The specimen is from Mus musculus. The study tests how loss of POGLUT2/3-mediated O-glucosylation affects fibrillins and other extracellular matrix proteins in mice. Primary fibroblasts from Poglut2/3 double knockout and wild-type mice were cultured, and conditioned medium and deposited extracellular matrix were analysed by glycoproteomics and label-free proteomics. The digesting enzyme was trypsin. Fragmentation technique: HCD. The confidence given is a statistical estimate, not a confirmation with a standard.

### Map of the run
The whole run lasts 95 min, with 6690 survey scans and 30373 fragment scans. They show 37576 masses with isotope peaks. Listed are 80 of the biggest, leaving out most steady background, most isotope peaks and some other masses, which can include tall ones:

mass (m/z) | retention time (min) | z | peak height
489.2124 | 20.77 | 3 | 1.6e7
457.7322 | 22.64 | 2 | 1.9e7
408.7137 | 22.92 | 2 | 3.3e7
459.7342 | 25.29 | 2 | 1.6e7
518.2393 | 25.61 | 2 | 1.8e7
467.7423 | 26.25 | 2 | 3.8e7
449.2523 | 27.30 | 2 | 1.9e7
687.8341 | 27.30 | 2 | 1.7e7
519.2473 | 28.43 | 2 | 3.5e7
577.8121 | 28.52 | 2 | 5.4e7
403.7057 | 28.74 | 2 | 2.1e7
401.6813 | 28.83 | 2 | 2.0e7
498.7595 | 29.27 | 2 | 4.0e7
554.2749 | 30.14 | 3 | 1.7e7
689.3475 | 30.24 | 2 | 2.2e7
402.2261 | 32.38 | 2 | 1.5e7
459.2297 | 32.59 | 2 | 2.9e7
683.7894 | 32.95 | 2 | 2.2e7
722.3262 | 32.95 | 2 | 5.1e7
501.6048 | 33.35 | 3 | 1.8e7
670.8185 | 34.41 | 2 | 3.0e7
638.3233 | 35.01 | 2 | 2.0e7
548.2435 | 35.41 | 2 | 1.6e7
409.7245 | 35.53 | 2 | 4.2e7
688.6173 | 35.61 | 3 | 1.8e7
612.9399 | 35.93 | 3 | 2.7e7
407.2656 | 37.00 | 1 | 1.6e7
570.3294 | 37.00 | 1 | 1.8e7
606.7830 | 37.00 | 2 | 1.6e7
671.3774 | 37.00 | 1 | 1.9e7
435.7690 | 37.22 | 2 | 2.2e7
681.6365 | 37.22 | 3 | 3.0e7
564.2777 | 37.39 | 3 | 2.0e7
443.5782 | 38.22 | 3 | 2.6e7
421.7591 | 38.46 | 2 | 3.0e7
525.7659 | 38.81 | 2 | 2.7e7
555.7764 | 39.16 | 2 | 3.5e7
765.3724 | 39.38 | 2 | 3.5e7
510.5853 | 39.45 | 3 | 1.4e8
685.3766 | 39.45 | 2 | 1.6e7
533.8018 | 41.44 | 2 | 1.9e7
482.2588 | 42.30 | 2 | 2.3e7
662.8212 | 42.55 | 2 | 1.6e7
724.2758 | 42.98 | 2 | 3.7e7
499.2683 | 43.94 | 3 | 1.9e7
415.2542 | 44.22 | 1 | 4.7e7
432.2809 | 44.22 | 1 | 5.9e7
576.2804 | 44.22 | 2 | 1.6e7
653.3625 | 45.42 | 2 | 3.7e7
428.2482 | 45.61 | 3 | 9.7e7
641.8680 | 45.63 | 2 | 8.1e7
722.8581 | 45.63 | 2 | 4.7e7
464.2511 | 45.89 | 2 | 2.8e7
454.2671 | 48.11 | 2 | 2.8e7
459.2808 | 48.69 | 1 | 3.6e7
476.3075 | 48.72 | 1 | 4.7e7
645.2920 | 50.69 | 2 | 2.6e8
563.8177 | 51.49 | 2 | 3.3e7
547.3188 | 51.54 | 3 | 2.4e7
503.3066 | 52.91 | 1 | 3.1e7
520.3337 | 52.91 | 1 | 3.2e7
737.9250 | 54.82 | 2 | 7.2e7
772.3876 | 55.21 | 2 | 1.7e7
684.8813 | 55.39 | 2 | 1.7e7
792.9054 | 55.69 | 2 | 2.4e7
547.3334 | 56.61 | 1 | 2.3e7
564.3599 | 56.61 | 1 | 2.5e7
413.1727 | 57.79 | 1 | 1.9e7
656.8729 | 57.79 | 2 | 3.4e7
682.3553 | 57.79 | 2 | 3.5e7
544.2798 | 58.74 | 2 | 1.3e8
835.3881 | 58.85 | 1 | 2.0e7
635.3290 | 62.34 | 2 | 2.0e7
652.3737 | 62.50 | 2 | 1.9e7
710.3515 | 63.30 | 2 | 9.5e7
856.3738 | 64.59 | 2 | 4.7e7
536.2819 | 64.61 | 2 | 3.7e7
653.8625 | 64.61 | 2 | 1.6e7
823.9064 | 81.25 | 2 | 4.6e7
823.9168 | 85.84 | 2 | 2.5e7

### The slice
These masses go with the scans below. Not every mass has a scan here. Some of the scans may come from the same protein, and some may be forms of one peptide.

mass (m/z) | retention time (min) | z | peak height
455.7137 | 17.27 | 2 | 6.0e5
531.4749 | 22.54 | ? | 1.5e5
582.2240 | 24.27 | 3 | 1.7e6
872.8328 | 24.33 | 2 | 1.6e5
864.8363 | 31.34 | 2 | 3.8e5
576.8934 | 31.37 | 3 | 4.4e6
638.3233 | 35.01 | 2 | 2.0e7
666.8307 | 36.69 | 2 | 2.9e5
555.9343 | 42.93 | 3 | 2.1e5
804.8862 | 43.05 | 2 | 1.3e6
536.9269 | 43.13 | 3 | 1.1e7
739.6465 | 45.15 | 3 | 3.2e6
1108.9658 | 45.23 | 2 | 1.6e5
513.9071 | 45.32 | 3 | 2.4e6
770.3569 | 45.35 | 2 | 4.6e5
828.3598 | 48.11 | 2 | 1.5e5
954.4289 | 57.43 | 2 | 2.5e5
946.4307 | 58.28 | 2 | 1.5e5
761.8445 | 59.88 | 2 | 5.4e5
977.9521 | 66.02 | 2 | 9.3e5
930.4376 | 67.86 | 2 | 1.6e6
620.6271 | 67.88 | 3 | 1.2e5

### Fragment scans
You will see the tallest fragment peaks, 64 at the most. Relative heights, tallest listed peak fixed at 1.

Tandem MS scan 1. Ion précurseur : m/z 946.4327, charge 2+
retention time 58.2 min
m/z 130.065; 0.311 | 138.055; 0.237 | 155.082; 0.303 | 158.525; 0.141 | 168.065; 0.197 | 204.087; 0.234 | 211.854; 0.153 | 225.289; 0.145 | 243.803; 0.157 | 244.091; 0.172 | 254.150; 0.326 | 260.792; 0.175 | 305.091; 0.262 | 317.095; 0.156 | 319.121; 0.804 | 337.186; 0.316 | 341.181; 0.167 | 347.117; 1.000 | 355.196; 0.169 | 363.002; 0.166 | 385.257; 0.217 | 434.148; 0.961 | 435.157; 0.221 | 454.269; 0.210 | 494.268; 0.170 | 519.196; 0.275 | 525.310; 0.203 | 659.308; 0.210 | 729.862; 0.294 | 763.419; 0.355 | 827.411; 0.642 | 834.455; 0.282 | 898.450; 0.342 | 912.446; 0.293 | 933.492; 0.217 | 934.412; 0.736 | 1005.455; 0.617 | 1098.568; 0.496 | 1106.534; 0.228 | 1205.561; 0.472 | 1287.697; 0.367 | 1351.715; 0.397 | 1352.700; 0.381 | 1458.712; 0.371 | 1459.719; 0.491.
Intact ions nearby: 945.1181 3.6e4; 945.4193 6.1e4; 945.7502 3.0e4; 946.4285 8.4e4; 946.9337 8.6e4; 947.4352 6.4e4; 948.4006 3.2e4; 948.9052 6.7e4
Potential peptides:
1. C[Carbamidomethyl]WSPGVTVAP[Oxidation]EM[Oxidation]C[Carbamidomethyl]PIR [35%]
Interpreted peaks:
347.117  b2
434.148  b3
319.121  a2
934.412  y7
1005.455  y8
1459.719  y13 isotope
1205.561  y10
1458.712  y13
254.150  int(PGV)
729.862  y13++
385.257  y3
454.269  int(PGVTV)
355.196  int(PGVT)
341.181  int(SPGV)

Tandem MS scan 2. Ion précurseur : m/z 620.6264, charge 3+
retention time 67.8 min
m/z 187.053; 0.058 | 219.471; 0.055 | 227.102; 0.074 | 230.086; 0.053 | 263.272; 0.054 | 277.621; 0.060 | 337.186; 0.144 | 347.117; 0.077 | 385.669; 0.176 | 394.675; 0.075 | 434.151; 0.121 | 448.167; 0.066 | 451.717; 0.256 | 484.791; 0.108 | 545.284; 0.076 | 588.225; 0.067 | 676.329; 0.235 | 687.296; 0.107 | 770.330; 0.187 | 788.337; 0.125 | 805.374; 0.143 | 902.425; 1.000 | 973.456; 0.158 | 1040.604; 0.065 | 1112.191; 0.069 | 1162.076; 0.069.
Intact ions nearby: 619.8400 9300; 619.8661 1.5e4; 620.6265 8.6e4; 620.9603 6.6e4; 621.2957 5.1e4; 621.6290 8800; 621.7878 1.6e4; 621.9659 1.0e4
Potential peptides:
1. C[Carbamidomethyl]WSPGVTVAPEMC[Carbamidomethyl]PIR [99%]
Interpreted peaks:
902.425  y7
451.717  y7++
676.329  y5
770.330  b7-H2O
973.456  y8
805.374  y6
788.337  b7
434.151  b3
687.296  b6
347.117  b2
545.284  y4
394.675  y6-NH3++
227.102  int(PE)
588.225  b5

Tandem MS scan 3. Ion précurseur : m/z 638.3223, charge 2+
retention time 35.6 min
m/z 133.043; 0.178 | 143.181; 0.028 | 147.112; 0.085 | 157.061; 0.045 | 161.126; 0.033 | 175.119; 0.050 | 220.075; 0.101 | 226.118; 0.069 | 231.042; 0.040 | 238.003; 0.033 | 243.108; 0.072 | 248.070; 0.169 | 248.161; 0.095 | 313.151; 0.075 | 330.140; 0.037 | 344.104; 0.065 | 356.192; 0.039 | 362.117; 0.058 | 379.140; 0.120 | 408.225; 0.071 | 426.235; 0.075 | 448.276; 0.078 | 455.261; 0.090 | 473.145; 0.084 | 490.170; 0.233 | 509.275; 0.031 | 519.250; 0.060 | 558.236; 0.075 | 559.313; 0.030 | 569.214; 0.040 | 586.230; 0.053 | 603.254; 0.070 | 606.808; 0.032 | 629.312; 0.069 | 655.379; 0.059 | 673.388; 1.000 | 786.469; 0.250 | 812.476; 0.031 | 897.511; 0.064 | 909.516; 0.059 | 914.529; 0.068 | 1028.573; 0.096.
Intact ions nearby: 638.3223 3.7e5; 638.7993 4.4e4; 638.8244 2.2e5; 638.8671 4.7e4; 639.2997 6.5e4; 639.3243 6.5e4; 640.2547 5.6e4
Potential peptides:
1. C[Carbamidomethyl]SNQLPQSITK [99%]
Interpreted peaks:
673.388  y6
786.469  y7
490.170  b4
133.043  a1
248.070  b2
220.075  a2
1028.573  y9
248.161  y2
147.112  y1
473.145  b4-NH3
448.276  y4
426.235  int(LPQS)
313.151  int(PQS)
243.108  int(NQ)
603.254  b5
629.312  p-H2O++
226.118  int(PQ)
914.529  y8
344.104  b3-H2O
655.379  y6-H2O
586.230  b5-NH3
356.192  int(NQL)
330.140  int(SNQ)
559.313  y5-NH3

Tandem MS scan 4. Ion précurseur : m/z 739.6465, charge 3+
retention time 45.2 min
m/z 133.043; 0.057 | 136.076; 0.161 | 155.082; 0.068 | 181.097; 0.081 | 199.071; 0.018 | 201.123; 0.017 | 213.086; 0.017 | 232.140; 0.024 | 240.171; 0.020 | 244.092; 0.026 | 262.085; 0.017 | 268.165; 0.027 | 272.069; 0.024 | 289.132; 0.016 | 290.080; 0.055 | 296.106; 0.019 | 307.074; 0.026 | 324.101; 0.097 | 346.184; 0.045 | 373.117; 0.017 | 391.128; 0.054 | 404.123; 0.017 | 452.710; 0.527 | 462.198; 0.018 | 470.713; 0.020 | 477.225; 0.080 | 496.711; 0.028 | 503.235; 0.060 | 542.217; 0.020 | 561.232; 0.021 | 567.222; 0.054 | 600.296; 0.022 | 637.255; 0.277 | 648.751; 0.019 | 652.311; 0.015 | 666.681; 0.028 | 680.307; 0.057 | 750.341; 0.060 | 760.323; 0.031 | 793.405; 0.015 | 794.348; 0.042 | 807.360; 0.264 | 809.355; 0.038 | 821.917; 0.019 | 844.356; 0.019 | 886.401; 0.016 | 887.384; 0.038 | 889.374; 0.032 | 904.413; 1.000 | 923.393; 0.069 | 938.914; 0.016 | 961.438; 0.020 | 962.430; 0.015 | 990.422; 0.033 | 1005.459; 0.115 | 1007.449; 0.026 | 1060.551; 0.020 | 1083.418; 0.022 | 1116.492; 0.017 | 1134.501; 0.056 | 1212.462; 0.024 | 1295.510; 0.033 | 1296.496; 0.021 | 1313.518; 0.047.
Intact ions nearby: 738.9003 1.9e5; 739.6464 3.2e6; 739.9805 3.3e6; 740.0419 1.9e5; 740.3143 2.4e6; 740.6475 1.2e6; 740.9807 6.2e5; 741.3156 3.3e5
Potential peptides:
1. YC[Carbamidomethyl]KDINEC[Carbamidomethyl]ETPGIC[Carbamidomethyl]MNGR [99%]
Interpreted peaks:
904.413  y8
452.710  y8++
637.255  y5
807.360  y7
136.076  Y immonium
1005.459  y9
324.101  b2
477.225  y4
923.393  b7
155.082  int(PG)
750.341  y6
503.235  y9++
680.307  b5
133.043  C(cam) immonium
1134.501  y10
290.080  int(EC[Carbamidomethyl])
391.128  int(C[Carbamidomethyl]ET)
567.222  b4
1313.518  b10
346.184  y3
794.348  b6
887.384  y8-NH3
1295.510  b10-H2O
268.165  int(PGI)
244.092  int(NE)
232.140  y2
272.069  int(EC[Carbamidomethyl]-H2O)
1212.462  b9
1083.418  b8
1296.496  b10-NH3
542.217  b8++
296.106  a2
648.751  b10-NH3++
462.198  b7++
262.085  int(EC[Carbamidomethyl]-CO)
1116.492  y10-H2O
404.123  int(NEC[Carbamidomethyl])
373.117  int(C[Carbamidomethyl]ET-H2O)
938.914  y16-NH3++
289.132  int(C[Carbamidomethyl]K)
652.311  a5

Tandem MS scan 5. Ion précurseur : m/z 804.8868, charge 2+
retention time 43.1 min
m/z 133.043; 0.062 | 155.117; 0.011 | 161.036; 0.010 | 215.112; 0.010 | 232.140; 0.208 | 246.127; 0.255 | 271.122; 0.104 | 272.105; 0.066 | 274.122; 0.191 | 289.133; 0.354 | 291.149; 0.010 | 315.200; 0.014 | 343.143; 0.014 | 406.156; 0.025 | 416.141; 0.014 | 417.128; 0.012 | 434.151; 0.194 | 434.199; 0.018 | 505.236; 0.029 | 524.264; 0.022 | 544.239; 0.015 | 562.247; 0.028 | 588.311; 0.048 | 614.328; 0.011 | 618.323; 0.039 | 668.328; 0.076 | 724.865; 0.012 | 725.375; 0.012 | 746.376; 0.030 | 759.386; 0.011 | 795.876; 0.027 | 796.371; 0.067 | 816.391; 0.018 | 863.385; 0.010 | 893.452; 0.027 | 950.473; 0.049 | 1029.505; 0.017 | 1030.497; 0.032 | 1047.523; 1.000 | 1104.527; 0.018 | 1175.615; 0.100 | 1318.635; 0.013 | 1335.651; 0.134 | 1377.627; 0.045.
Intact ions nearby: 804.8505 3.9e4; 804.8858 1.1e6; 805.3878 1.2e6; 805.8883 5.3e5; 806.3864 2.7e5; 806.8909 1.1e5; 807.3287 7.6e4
Potential peptides:
1. C[Carbamidomethyl]IC[Carbamidomethyl]KPGFQLASDGR [99%]
Interpreted peaks:
1047.523  y10
289.133  int(C[Carbamidomethyl]K)
246.127  a2
232.140  y2
434.151  b3
274.122  b2
1335.651  y12
1175.615  y11
668.328  y12++
796.371  p-NH3++
133.043  a1
950.473  y9
588.311  y11++
1377.627  b12
618.323  y6
1030.497  y10-NH3
746.376  y7
505.236  y5
562.247  b4
795.876  p-H2O++
893.452  y8
406.156  a3
524.264  y10++
434.199  y4
1104.527  b9
1029.505  y10-H2O
544.239  b4-H2O
416.141  b3-H2O
724.865  y13++
614.328  int(PGFQLA)
863.385  b7
215.112  y2-NH3

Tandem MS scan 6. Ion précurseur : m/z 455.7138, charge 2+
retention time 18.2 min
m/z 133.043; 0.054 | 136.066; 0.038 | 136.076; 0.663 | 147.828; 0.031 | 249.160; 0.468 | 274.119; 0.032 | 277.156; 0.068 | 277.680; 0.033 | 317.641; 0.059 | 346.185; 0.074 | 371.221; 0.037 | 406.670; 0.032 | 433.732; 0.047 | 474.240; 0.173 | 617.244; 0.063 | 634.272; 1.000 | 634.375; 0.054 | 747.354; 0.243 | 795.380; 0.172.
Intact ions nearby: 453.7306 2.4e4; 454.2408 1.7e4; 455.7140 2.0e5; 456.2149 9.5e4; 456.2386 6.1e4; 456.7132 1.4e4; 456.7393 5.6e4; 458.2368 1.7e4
Potential peptides:
1. YLC[Carbamidomethyl]QNGR [99%]
Interpreted peaks:
634.272  y5
136.076  Y immonium
249.160  a2
747.354  y6
474.240  y4
346.185  y3
277.156  b2
617.244  y5-NH3
317.641  y5++
133.043  C(cam) immonium

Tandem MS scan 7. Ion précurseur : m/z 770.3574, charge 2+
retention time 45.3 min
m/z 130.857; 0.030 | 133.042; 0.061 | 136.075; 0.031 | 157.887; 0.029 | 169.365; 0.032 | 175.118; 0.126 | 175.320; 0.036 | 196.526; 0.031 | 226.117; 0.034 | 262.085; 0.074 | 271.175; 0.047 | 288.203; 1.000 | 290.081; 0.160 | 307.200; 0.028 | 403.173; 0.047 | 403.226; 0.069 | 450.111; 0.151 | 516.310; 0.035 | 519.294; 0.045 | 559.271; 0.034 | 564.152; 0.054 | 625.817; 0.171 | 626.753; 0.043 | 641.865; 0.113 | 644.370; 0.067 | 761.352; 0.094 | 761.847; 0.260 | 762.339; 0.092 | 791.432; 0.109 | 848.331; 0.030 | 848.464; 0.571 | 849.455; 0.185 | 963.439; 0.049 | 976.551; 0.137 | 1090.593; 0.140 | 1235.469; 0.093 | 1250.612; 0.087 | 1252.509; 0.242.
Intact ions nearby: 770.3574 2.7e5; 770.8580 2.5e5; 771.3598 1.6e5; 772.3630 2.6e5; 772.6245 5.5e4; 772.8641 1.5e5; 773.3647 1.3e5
Potential peptides:
1. C[Carbamidomethyl]EC[Carbamidomethyl]NKGFQLDIR [99%]
Interpreted peaks:
288.203  y2
848.464  y7
761.847  p-NH3++
1252.509  b10
625.817  y10++
290.081  b2
450.111  b3
1090.593  y9
976.551  y8
175.118  y1
791.432  y6
761.352  p-H2O++
1235.469  b10-NH3
1250.612  y10
262.085  a2
403.226  y3
644.370  y5
133.042  a1
564.152  b4
271.175  y2-NH3
403.173  int(C[Carbamidomethyl]NK)
626.753  b10++
516.310  y4

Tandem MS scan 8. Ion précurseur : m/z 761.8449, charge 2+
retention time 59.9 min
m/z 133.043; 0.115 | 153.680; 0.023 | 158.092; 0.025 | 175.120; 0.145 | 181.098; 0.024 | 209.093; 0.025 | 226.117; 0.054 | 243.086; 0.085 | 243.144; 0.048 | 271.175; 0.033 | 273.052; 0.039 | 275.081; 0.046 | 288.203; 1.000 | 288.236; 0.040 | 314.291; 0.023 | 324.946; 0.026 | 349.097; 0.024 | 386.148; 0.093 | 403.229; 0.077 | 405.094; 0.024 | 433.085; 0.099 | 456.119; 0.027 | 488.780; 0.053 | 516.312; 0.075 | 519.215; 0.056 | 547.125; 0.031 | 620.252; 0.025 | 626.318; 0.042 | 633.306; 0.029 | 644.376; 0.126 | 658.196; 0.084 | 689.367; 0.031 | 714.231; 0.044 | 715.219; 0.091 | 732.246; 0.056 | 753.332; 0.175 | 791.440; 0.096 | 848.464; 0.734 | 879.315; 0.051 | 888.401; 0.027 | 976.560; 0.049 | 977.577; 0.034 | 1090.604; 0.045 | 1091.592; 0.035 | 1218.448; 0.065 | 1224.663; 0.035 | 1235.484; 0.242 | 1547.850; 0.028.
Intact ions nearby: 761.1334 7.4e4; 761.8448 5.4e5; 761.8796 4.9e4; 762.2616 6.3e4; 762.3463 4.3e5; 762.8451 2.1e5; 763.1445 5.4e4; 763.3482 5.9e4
Against scan 7, this peptide measures about 17.02 Da lighter. Shared peaks include scan 7's y2, y3, y4, y5, y6, y7, y8 and y9. Moved by the same mass: that scan's b2 to 273.052, b3 to 433.085, b4 to 547.125, b10 to 1235.484.
Potential peptides:
1. C[Pyro-carbamidomethyl]EC[Carbamidomethyl]NKGFQLDIR [75%]
Interpreted peaks:
288.203  y2
848.464  y7
1235.484  b10
753.332  p-NH3++
175.120  y1
644.376  y5
133.043  C(cam) immonium
433.085  b3
791.440  y6
715.219  b6-NH3
658.196  b5-NH3
403.229  y3
516.312  y4
1218.448  b10-NH3
732.246  b6
488.780  y8++
879.315  b7
976.560  y8
243.144  int(NK)
275.081  int(C[Carbamidomethyl]N)
1090.604  y9
714.231  b6-H2O
273.052  b2
271.175  y2-NH3
547.125  b4
158.092  y1-NH3
405.094  a3

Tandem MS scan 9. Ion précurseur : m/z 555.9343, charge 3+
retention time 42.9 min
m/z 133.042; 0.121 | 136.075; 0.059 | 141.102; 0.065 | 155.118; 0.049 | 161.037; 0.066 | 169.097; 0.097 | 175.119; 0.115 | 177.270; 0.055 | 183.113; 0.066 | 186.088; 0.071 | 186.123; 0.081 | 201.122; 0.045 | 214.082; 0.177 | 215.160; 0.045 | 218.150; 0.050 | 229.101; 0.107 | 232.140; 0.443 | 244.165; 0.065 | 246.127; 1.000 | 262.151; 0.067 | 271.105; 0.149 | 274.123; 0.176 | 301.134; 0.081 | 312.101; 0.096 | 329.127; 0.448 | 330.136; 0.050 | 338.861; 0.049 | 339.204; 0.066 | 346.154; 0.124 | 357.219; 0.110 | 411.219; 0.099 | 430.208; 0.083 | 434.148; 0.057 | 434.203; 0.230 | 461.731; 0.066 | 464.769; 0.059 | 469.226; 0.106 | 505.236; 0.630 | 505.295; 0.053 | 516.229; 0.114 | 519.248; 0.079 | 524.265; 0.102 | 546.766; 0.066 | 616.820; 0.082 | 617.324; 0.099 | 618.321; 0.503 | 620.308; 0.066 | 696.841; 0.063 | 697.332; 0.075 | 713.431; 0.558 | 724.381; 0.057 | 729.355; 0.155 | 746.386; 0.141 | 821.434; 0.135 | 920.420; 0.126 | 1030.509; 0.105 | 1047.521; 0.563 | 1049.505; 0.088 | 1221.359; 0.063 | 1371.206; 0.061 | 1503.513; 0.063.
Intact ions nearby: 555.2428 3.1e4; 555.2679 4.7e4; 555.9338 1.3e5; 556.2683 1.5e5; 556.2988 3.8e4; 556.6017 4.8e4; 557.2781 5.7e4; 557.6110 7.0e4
Compared with scan 5, this peptide measures about 57.02 Da heavier. Recurring here: scan 5's b3, y2, y4, y5, y6, y7, y10 and y10++. Moved by the same mass, divided by the ion's charge: that scan's b7 to 920.420, y11++ to 616.820, y12++ to 696.841.
Potential peptides:
1. C[Carbamidomethyl]IC[Carbamidomethyl]K[Carbamidomethyl]PGFQLASDGR [90%]
Interpreted peaks:
246.127  a2
505.236  y5
1047.521  y10
618.321  y6
232.140  y2
434.203  y4
274.123  b2
729.355  y7-NH3
746.386  y7
920.420  b7
346.154  int(C[Carbamidomethyl]K[Carbamidomethyl])
133.042  a1
175.119  y1
516.229  b8-NH3++
1030.509  y10-NH3
524.265  y10++
617.324  y11++ isotope
430.208  int(PGFQ)
616.820  y11++
301.134  b4-H2O++
696.841  y12++
434.148  b3
330.136  y3-NH3

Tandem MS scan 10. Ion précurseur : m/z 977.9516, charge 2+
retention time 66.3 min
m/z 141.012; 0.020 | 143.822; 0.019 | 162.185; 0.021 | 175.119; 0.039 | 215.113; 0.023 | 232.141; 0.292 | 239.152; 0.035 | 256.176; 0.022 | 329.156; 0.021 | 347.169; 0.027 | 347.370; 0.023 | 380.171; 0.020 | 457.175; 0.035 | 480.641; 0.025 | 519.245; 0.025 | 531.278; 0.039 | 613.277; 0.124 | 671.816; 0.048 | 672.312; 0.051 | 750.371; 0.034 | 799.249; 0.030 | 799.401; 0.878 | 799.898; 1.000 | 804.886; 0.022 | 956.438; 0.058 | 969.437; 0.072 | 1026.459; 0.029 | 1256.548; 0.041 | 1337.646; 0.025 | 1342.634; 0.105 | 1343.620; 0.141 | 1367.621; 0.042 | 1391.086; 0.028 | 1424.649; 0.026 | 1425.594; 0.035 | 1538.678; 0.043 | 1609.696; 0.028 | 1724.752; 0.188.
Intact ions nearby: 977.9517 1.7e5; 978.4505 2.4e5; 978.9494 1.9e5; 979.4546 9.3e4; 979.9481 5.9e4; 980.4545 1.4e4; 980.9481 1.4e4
Potential peptides:
1. C[Pyro-carbamidomethyl]VDVRPGYC[Carbamidomethyl]YTALANGR [70%]
Interpreted peaks:
799.898  y14++ isotope
799.401  y14++
232.141  y2
613.277  b5
1342.634  y12
969.437  p-NH3++
672.312  y12++ isotope
671.816  y12++
1538.678  b13
175.119  y1
457.175  b4
1425.594  b12
215.113  y2-NH3
256.176  int(VR)
329.156  y3-NH3

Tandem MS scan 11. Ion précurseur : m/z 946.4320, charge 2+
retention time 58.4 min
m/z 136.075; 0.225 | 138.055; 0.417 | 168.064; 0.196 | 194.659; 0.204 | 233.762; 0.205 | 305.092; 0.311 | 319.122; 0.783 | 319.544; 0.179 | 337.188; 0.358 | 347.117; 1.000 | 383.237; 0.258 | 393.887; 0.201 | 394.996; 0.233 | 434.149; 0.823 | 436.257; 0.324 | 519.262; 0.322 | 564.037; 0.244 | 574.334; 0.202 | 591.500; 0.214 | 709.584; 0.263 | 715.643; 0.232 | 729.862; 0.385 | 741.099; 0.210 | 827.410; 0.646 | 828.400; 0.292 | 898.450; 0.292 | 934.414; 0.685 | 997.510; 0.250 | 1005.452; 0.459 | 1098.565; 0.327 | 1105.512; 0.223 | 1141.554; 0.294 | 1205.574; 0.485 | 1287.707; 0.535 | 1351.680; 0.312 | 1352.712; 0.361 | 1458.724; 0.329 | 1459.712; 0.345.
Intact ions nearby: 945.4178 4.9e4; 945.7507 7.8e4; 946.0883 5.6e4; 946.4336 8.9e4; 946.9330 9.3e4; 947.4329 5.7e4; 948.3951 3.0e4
Potential peptides:
1. C[Carbamidomethyl]WSPGVTVAPEM[Oxidation]C[Carbamidomethyl]P[Oxidation]IR [20%]
2. C[Carbamidomethyl]WSPGVTVAP[Oxidation]EM[Oxidation]C[Carbamidomethyl]PIR [15%]
Interpreted peaks for the leading candidate:
347.117  b2
434.149  b3
319.122  a2
934.414  y7
1205.574  y10
1005.452  y8
729.862  y13++
1458.724  y13

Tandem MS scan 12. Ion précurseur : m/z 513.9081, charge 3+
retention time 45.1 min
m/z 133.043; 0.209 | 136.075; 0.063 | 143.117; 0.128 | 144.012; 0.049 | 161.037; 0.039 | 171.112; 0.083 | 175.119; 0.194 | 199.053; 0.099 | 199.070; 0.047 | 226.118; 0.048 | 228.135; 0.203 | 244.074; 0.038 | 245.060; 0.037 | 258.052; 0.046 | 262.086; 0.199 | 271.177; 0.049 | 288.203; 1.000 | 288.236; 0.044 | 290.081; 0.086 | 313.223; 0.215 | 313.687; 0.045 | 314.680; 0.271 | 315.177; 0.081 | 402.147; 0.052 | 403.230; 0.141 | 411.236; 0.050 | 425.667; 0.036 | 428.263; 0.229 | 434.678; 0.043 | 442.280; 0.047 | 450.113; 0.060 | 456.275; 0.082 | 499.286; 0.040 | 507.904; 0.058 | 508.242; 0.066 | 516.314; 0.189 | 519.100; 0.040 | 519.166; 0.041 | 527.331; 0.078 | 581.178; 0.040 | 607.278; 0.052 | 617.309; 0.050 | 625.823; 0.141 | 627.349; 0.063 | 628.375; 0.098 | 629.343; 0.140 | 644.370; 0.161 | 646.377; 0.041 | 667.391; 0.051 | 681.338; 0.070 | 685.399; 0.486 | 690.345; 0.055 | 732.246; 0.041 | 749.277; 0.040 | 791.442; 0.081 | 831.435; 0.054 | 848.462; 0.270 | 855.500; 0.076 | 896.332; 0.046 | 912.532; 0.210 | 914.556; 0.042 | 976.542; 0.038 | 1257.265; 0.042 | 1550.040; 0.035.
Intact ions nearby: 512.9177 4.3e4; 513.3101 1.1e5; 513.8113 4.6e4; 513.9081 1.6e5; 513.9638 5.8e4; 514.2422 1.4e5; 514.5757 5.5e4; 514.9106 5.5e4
Same neutral mass as scan 7, at another charge and at about the same time. Recurring here: that scan's y2, y3, y4, y5, y6, y7, y8 and y10++.
Potential peptides:
1. C[Carbamidomethyl]EC[Carbamidomethyl]NKGFQLDIR [99%]
Interpreted peaks:
288.203  y2
848.462  y7
133.043  a1
262.086  a2
175.119  y1
516.314  y4
644.370  y5
403.230  y3
625.823  y10++
290.081  b2
791.442  y6
681.338  y11-H2O++
508.242  p-H2O+++ isotope
627.349  y5-NH3
450.113  b3
507.904  p-H2O+++
690.345  y11++
831.435  y7-NH3
617.309  y10-NH3++
271.177  y2-NH3
896.332  b7
313.687  y5-H2O++
732.246  b6-NH3
749.277  b6
499.286  y4-NH3
976.542  y8

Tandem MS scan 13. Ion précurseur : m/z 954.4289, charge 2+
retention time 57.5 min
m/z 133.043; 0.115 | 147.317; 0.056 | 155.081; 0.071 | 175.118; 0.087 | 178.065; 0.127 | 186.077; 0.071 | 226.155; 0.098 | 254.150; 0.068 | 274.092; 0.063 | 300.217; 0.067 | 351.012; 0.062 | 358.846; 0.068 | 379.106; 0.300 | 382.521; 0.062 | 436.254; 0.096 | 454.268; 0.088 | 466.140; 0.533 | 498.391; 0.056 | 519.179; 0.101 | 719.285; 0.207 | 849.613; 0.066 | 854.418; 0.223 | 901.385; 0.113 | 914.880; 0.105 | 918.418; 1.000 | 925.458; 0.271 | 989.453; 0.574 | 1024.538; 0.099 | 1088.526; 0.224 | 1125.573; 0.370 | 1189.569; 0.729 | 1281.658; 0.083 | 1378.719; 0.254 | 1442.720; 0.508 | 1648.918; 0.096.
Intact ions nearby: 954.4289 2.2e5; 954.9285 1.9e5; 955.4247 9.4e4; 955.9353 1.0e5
Potential peptides:
1. C[Carbamidomethyl]W[Dioxidation]SPGVTVAPEM[Oxidation]C[Carbamidomethyl]PIR [30%]
Interpreted peaks:
918.418  y7
1189.569  y10
989.453  y8
466.140  b3
1442.720  y13
1125.573  y10-CH4SO
379.106  b2
925.458  y8-CH4SO
1378.719  y13-CH4SO
1088.526  y9
854.418  y7-CH4SO
719.285  b6
133.043  a1
901.385  b8-H2O
454.268  int(PGVTV)
175.118  y1
1281.658  y12-CH4SO
155.081  int(PG)
254.150  int(PGV)

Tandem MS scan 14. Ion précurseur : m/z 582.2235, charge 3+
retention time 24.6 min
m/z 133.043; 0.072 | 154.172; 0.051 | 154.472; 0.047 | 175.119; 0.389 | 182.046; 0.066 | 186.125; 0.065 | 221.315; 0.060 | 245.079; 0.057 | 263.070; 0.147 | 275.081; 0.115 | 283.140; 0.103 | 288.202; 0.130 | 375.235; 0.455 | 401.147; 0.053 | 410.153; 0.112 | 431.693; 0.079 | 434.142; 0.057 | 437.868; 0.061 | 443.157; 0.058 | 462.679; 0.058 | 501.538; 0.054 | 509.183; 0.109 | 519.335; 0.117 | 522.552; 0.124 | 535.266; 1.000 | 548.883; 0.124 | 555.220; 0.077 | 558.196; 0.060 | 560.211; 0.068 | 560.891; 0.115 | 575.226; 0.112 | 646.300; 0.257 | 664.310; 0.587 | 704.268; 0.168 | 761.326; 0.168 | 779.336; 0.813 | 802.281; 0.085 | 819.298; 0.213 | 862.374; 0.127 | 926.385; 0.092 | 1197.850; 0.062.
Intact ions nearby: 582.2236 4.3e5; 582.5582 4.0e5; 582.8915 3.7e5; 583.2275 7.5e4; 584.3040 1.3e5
Potential peptides:
1. DGKNC[Carbamidomethyl]EDM[Oxidation]DEC[Carbamidomethyl]SIR [99%]
Interpreted peaks:
535.266  y4
779.336  y6
664.310  y5
375.235  y3
175.119  y1
646.300  y5-H2O
819.298  b7
704.268  b6
761.326  y6-H2O
263.070  int(DM[Oxidation])
288.202  y2
862.374  y7-CH4SO
275.081  int(NC[Carbamidomethyl])
560.891  p-CH4SO+++
575.226  b5
410.153  b7++
283.140  b3-H2O
133.043  C(cam) immonium
186.125  int(GK)
558.196  b5-NH3
245.079  int(ED)
401.147  b7-H2O++

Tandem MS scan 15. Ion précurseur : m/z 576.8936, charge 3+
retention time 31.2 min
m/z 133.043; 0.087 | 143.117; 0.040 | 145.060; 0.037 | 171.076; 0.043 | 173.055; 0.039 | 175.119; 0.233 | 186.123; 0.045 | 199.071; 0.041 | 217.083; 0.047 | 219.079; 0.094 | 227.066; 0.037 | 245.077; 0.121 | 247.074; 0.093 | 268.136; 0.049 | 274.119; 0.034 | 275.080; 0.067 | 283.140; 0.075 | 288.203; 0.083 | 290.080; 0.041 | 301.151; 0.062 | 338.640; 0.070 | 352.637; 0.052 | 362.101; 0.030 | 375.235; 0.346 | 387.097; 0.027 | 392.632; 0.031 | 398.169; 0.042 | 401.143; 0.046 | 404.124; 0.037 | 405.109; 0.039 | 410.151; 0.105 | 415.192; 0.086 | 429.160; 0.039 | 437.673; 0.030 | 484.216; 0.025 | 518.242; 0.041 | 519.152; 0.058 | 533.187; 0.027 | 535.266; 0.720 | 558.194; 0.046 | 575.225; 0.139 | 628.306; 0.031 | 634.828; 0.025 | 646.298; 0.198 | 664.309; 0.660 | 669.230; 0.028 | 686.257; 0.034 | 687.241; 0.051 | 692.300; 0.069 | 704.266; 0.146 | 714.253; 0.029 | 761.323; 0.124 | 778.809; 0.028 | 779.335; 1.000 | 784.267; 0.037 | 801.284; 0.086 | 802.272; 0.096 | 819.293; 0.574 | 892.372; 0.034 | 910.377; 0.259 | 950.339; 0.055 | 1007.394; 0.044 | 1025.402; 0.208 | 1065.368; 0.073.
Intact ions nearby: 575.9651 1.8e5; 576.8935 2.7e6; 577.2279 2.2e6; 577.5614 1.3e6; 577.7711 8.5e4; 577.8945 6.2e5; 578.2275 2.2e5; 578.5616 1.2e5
Compared with scan 14, this peptide measures about 15.99 Da lighter. Shared peaks include that scan's b7, b7++, y1, y2, y3, y4, y5 and y6.
Potential peptides:
1. DGKNC[Carbamidomethyl]EDMDEC[Carbamidomethyl]SIR [99%]
Interpreted peaks:
779.335  y6
535.266  y4
664.309  y5
819.293  b7
375.235  y3
910.377  y7
175.119  y1
1025.402  y8
646.298  y5-H2O
704.266  b6
575.225  b5
761.323  y6-H2O
245.077  int(ED)
410.151  b7++
802.272  b7-NH3
219.079  int(DM-CO)
247.074  int(DM)
133.043  C(cam) immonium
415.192  b4
801.284  b7-H2O
288.203  y2
283.140  b3-H2O
1065.368  b9
275.080  int(NC[Carbamidomethyl])
301.151  b3
519.152  int(NC[Carbamidomethyl]ED)
950.339  b8
352.637  b6++
687.241  b6-NH3
268.136  y4++
217.083  int(ED-CO)
558.194  b5-NH3
401.143  b7-H2O++
186.123  int(GK)
1007.394  y8-H2O
398.169  b4-NH3
518.242  y4-NH3
290.080  int(C[Carbamidomethyl]E)
405.109  int(C[Carbamidomethyl]ED)
173.055  b2
227.066  int(ED-H2O)
404.124  int(NC[Carbamidomethyl]E)
145.060  a2
892.372  y7-H2O
686.257  b6-H2O
362.101  int(DMD)
778.809  y12++
533.187  b9++
387.097  int(C[Carbamidomethyl]ED-H2O)

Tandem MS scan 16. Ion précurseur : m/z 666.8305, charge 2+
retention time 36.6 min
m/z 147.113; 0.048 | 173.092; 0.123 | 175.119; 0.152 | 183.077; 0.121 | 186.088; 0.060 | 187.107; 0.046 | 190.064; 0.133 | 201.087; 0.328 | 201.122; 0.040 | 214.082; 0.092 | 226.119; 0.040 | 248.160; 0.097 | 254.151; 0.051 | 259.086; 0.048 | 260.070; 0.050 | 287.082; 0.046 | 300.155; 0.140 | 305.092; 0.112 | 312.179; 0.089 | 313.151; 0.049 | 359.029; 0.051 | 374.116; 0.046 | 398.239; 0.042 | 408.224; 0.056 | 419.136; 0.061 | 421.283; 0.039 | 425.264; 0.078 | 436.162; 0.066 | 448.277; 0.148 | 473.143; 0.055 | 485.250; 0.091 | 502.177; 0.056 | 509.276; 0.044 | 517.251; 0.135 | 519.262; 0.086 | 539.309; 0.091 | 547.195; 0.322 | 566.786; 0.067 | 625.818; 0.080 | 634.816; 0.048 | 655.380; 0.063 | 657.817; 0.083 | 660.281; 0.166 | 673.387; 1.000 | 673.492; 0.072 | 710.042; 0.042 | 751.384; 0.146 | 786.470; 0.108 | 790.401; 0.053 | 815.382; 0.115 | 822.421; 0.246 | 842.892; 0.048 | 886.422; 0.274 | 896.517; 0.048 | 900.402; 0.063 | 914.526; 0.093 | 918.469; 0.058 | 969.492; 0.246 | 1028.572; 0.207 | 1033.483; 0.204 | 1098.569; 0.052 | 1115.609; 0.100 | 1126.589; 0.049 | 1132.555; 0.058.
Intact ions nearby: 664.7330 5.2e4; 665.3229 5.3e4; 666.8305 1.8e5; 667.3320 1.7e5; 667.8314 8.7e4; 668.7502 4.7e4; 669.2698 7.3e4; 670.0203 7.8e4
Compared with scan 3, this peptide measures about 57.02 Da heavier. Shared peaks include that scan's y1, y2, y4, y6, y7, y8 and y9. Shifted by that mass: scan 3's b2 to 305.092, b4 to 547.195, b5 to 660.281.
Potential peptides:
1. [Carbamidomethyl]-C[Carbamidomethyl]SNQLPQSITK [90%]
Interpreted peaks:
673.387  y6
547.195  b4
1028.572  y9
660.281  b5
448.277  y4
190.064  a1
305.092  b2
786.470  y7
1115.609  y10
248.160  y2
914.526  y8
655.380  y6-H2O
419.136  b3
1098.569  y10-NH3
313.151  int(PQS)
147.113  y1
896.517  y8-H2O
287.082  b2-H2O
226.119  int(PQ)
201.122  int(SI)

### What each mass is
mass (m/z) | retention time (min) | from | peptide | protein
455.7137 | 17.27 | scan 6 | YLC[Carbamidomethyl]QNGR | Fbn1
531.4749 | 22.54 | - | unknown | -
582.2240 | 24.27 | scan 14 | DGKNC[Carbamidomethyl]EDM[Oxidation]DEC[Carbamidomethyl]SIR | Fbn1
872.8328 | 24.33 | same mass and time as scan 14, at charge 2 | DGKNC[Carbamidomethyl]EDM[Oxidation]DEC[Carbamidomethyl]SIR | Fbn1
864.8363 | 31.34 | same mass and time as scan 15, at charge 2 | DGKNC[Carbamidomethyl]EDMDEC[Carbamidomethyl]SIR | Fbn1
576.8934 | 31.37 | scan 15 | DGKNC[Carbamidomethyl]EDMDEC[Carbamidomethyl]SIR | Fbn1
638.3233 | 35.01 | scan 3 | C[Carbamidomethyl]SNQLPQSITK | Fbn1
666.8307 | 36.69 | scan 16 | [Carbamidomethyl]-C[Carbamidomethyl]SNQLPQSITK | Fbn1
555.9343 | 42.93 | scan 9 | C[Carbamidomethyl]IC[Carbamidomethyl]K[Carbamidomethyl]PGFQLASDGR | Fbn1
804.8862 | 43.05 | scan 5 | C[Carbamidomethyl]IC[Carbamidomethyl]KPGFQLASDGR | Fbn1
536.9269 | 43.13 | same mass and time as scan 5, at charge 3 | C[Carbamidomethyl]IC[Carbamidomethyl]KPGFQLASDGR | Fbn1
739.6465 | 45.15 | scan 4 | YC[Carbamidomethyl]KDINEC[Carbamidomethyl]ETPGIC[Carbamidomethyl]MNGR | Fbn1
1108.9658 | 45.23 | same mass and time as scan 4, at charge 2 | YC[Carbamidomethyl]KDINEC[Carbamidomethyl]ETPGIC[Carbamidomethyl]MNGR | Fbn1
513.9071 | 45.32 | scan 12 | C[Carbamidomethyl]EC[Carbamidomethyl]NKGFQLDIR | Fbn1
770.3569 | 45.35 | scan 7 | C[Carbamidomethyl]EC[Carbamidomethyl]NKGFQLDIR | Fbn1
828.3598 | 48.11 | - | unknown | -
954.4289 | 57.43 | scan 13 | C[Carbamidomethyl]W[Dioxidation]SPGVTVAPEM[Oxidation]C[Carbamidomethyl]PIR (only a guess) | Fbn1, if the peptide is right
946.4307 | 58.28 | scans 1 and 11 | C[Carbamidomethyl]WSPGVTVAP[Oxidation]EM[Oxidation]C[Carbamidomethyl]PIR (only a guess) | Fbn1, if the peptide is right
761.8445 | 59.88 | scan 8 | C[Pyro-carbamidomethyl]EC[Carbamidomethyl]NKGFQLDIR (uncertain) | Fbn1, if the peptide is right
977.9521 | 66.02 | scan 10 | C[Pyro-carbamidomethyl]VDVRPGYC[Carbamidomethyl]YTALANGR (uncertain) | Fbn1, if the peptide is right
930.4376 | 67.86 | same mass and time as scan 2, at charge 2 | C[Carbamidomethyl]WSPGVTVAPEMC[Carbamidomethyl]PIR | Fbn1
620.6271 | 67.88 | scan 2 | C[Carbamidomethyl]WSPGVTVAPEMC[Carbamidomethyl]PIR | Fbn1

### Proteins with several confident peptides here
- Scans 2, 3, 4, 5, 6, 7, 9, 12, 14, 15 and 16: 7 peptides of Fibrillin-1 (Fbn1, Q61554). These scans cover residues 345-355, 365-380, 460-466, 476-487, 568-581 and 598-629 of its 2873 residues. Scans 1, 8, 10, 11 and 13 may belong here too.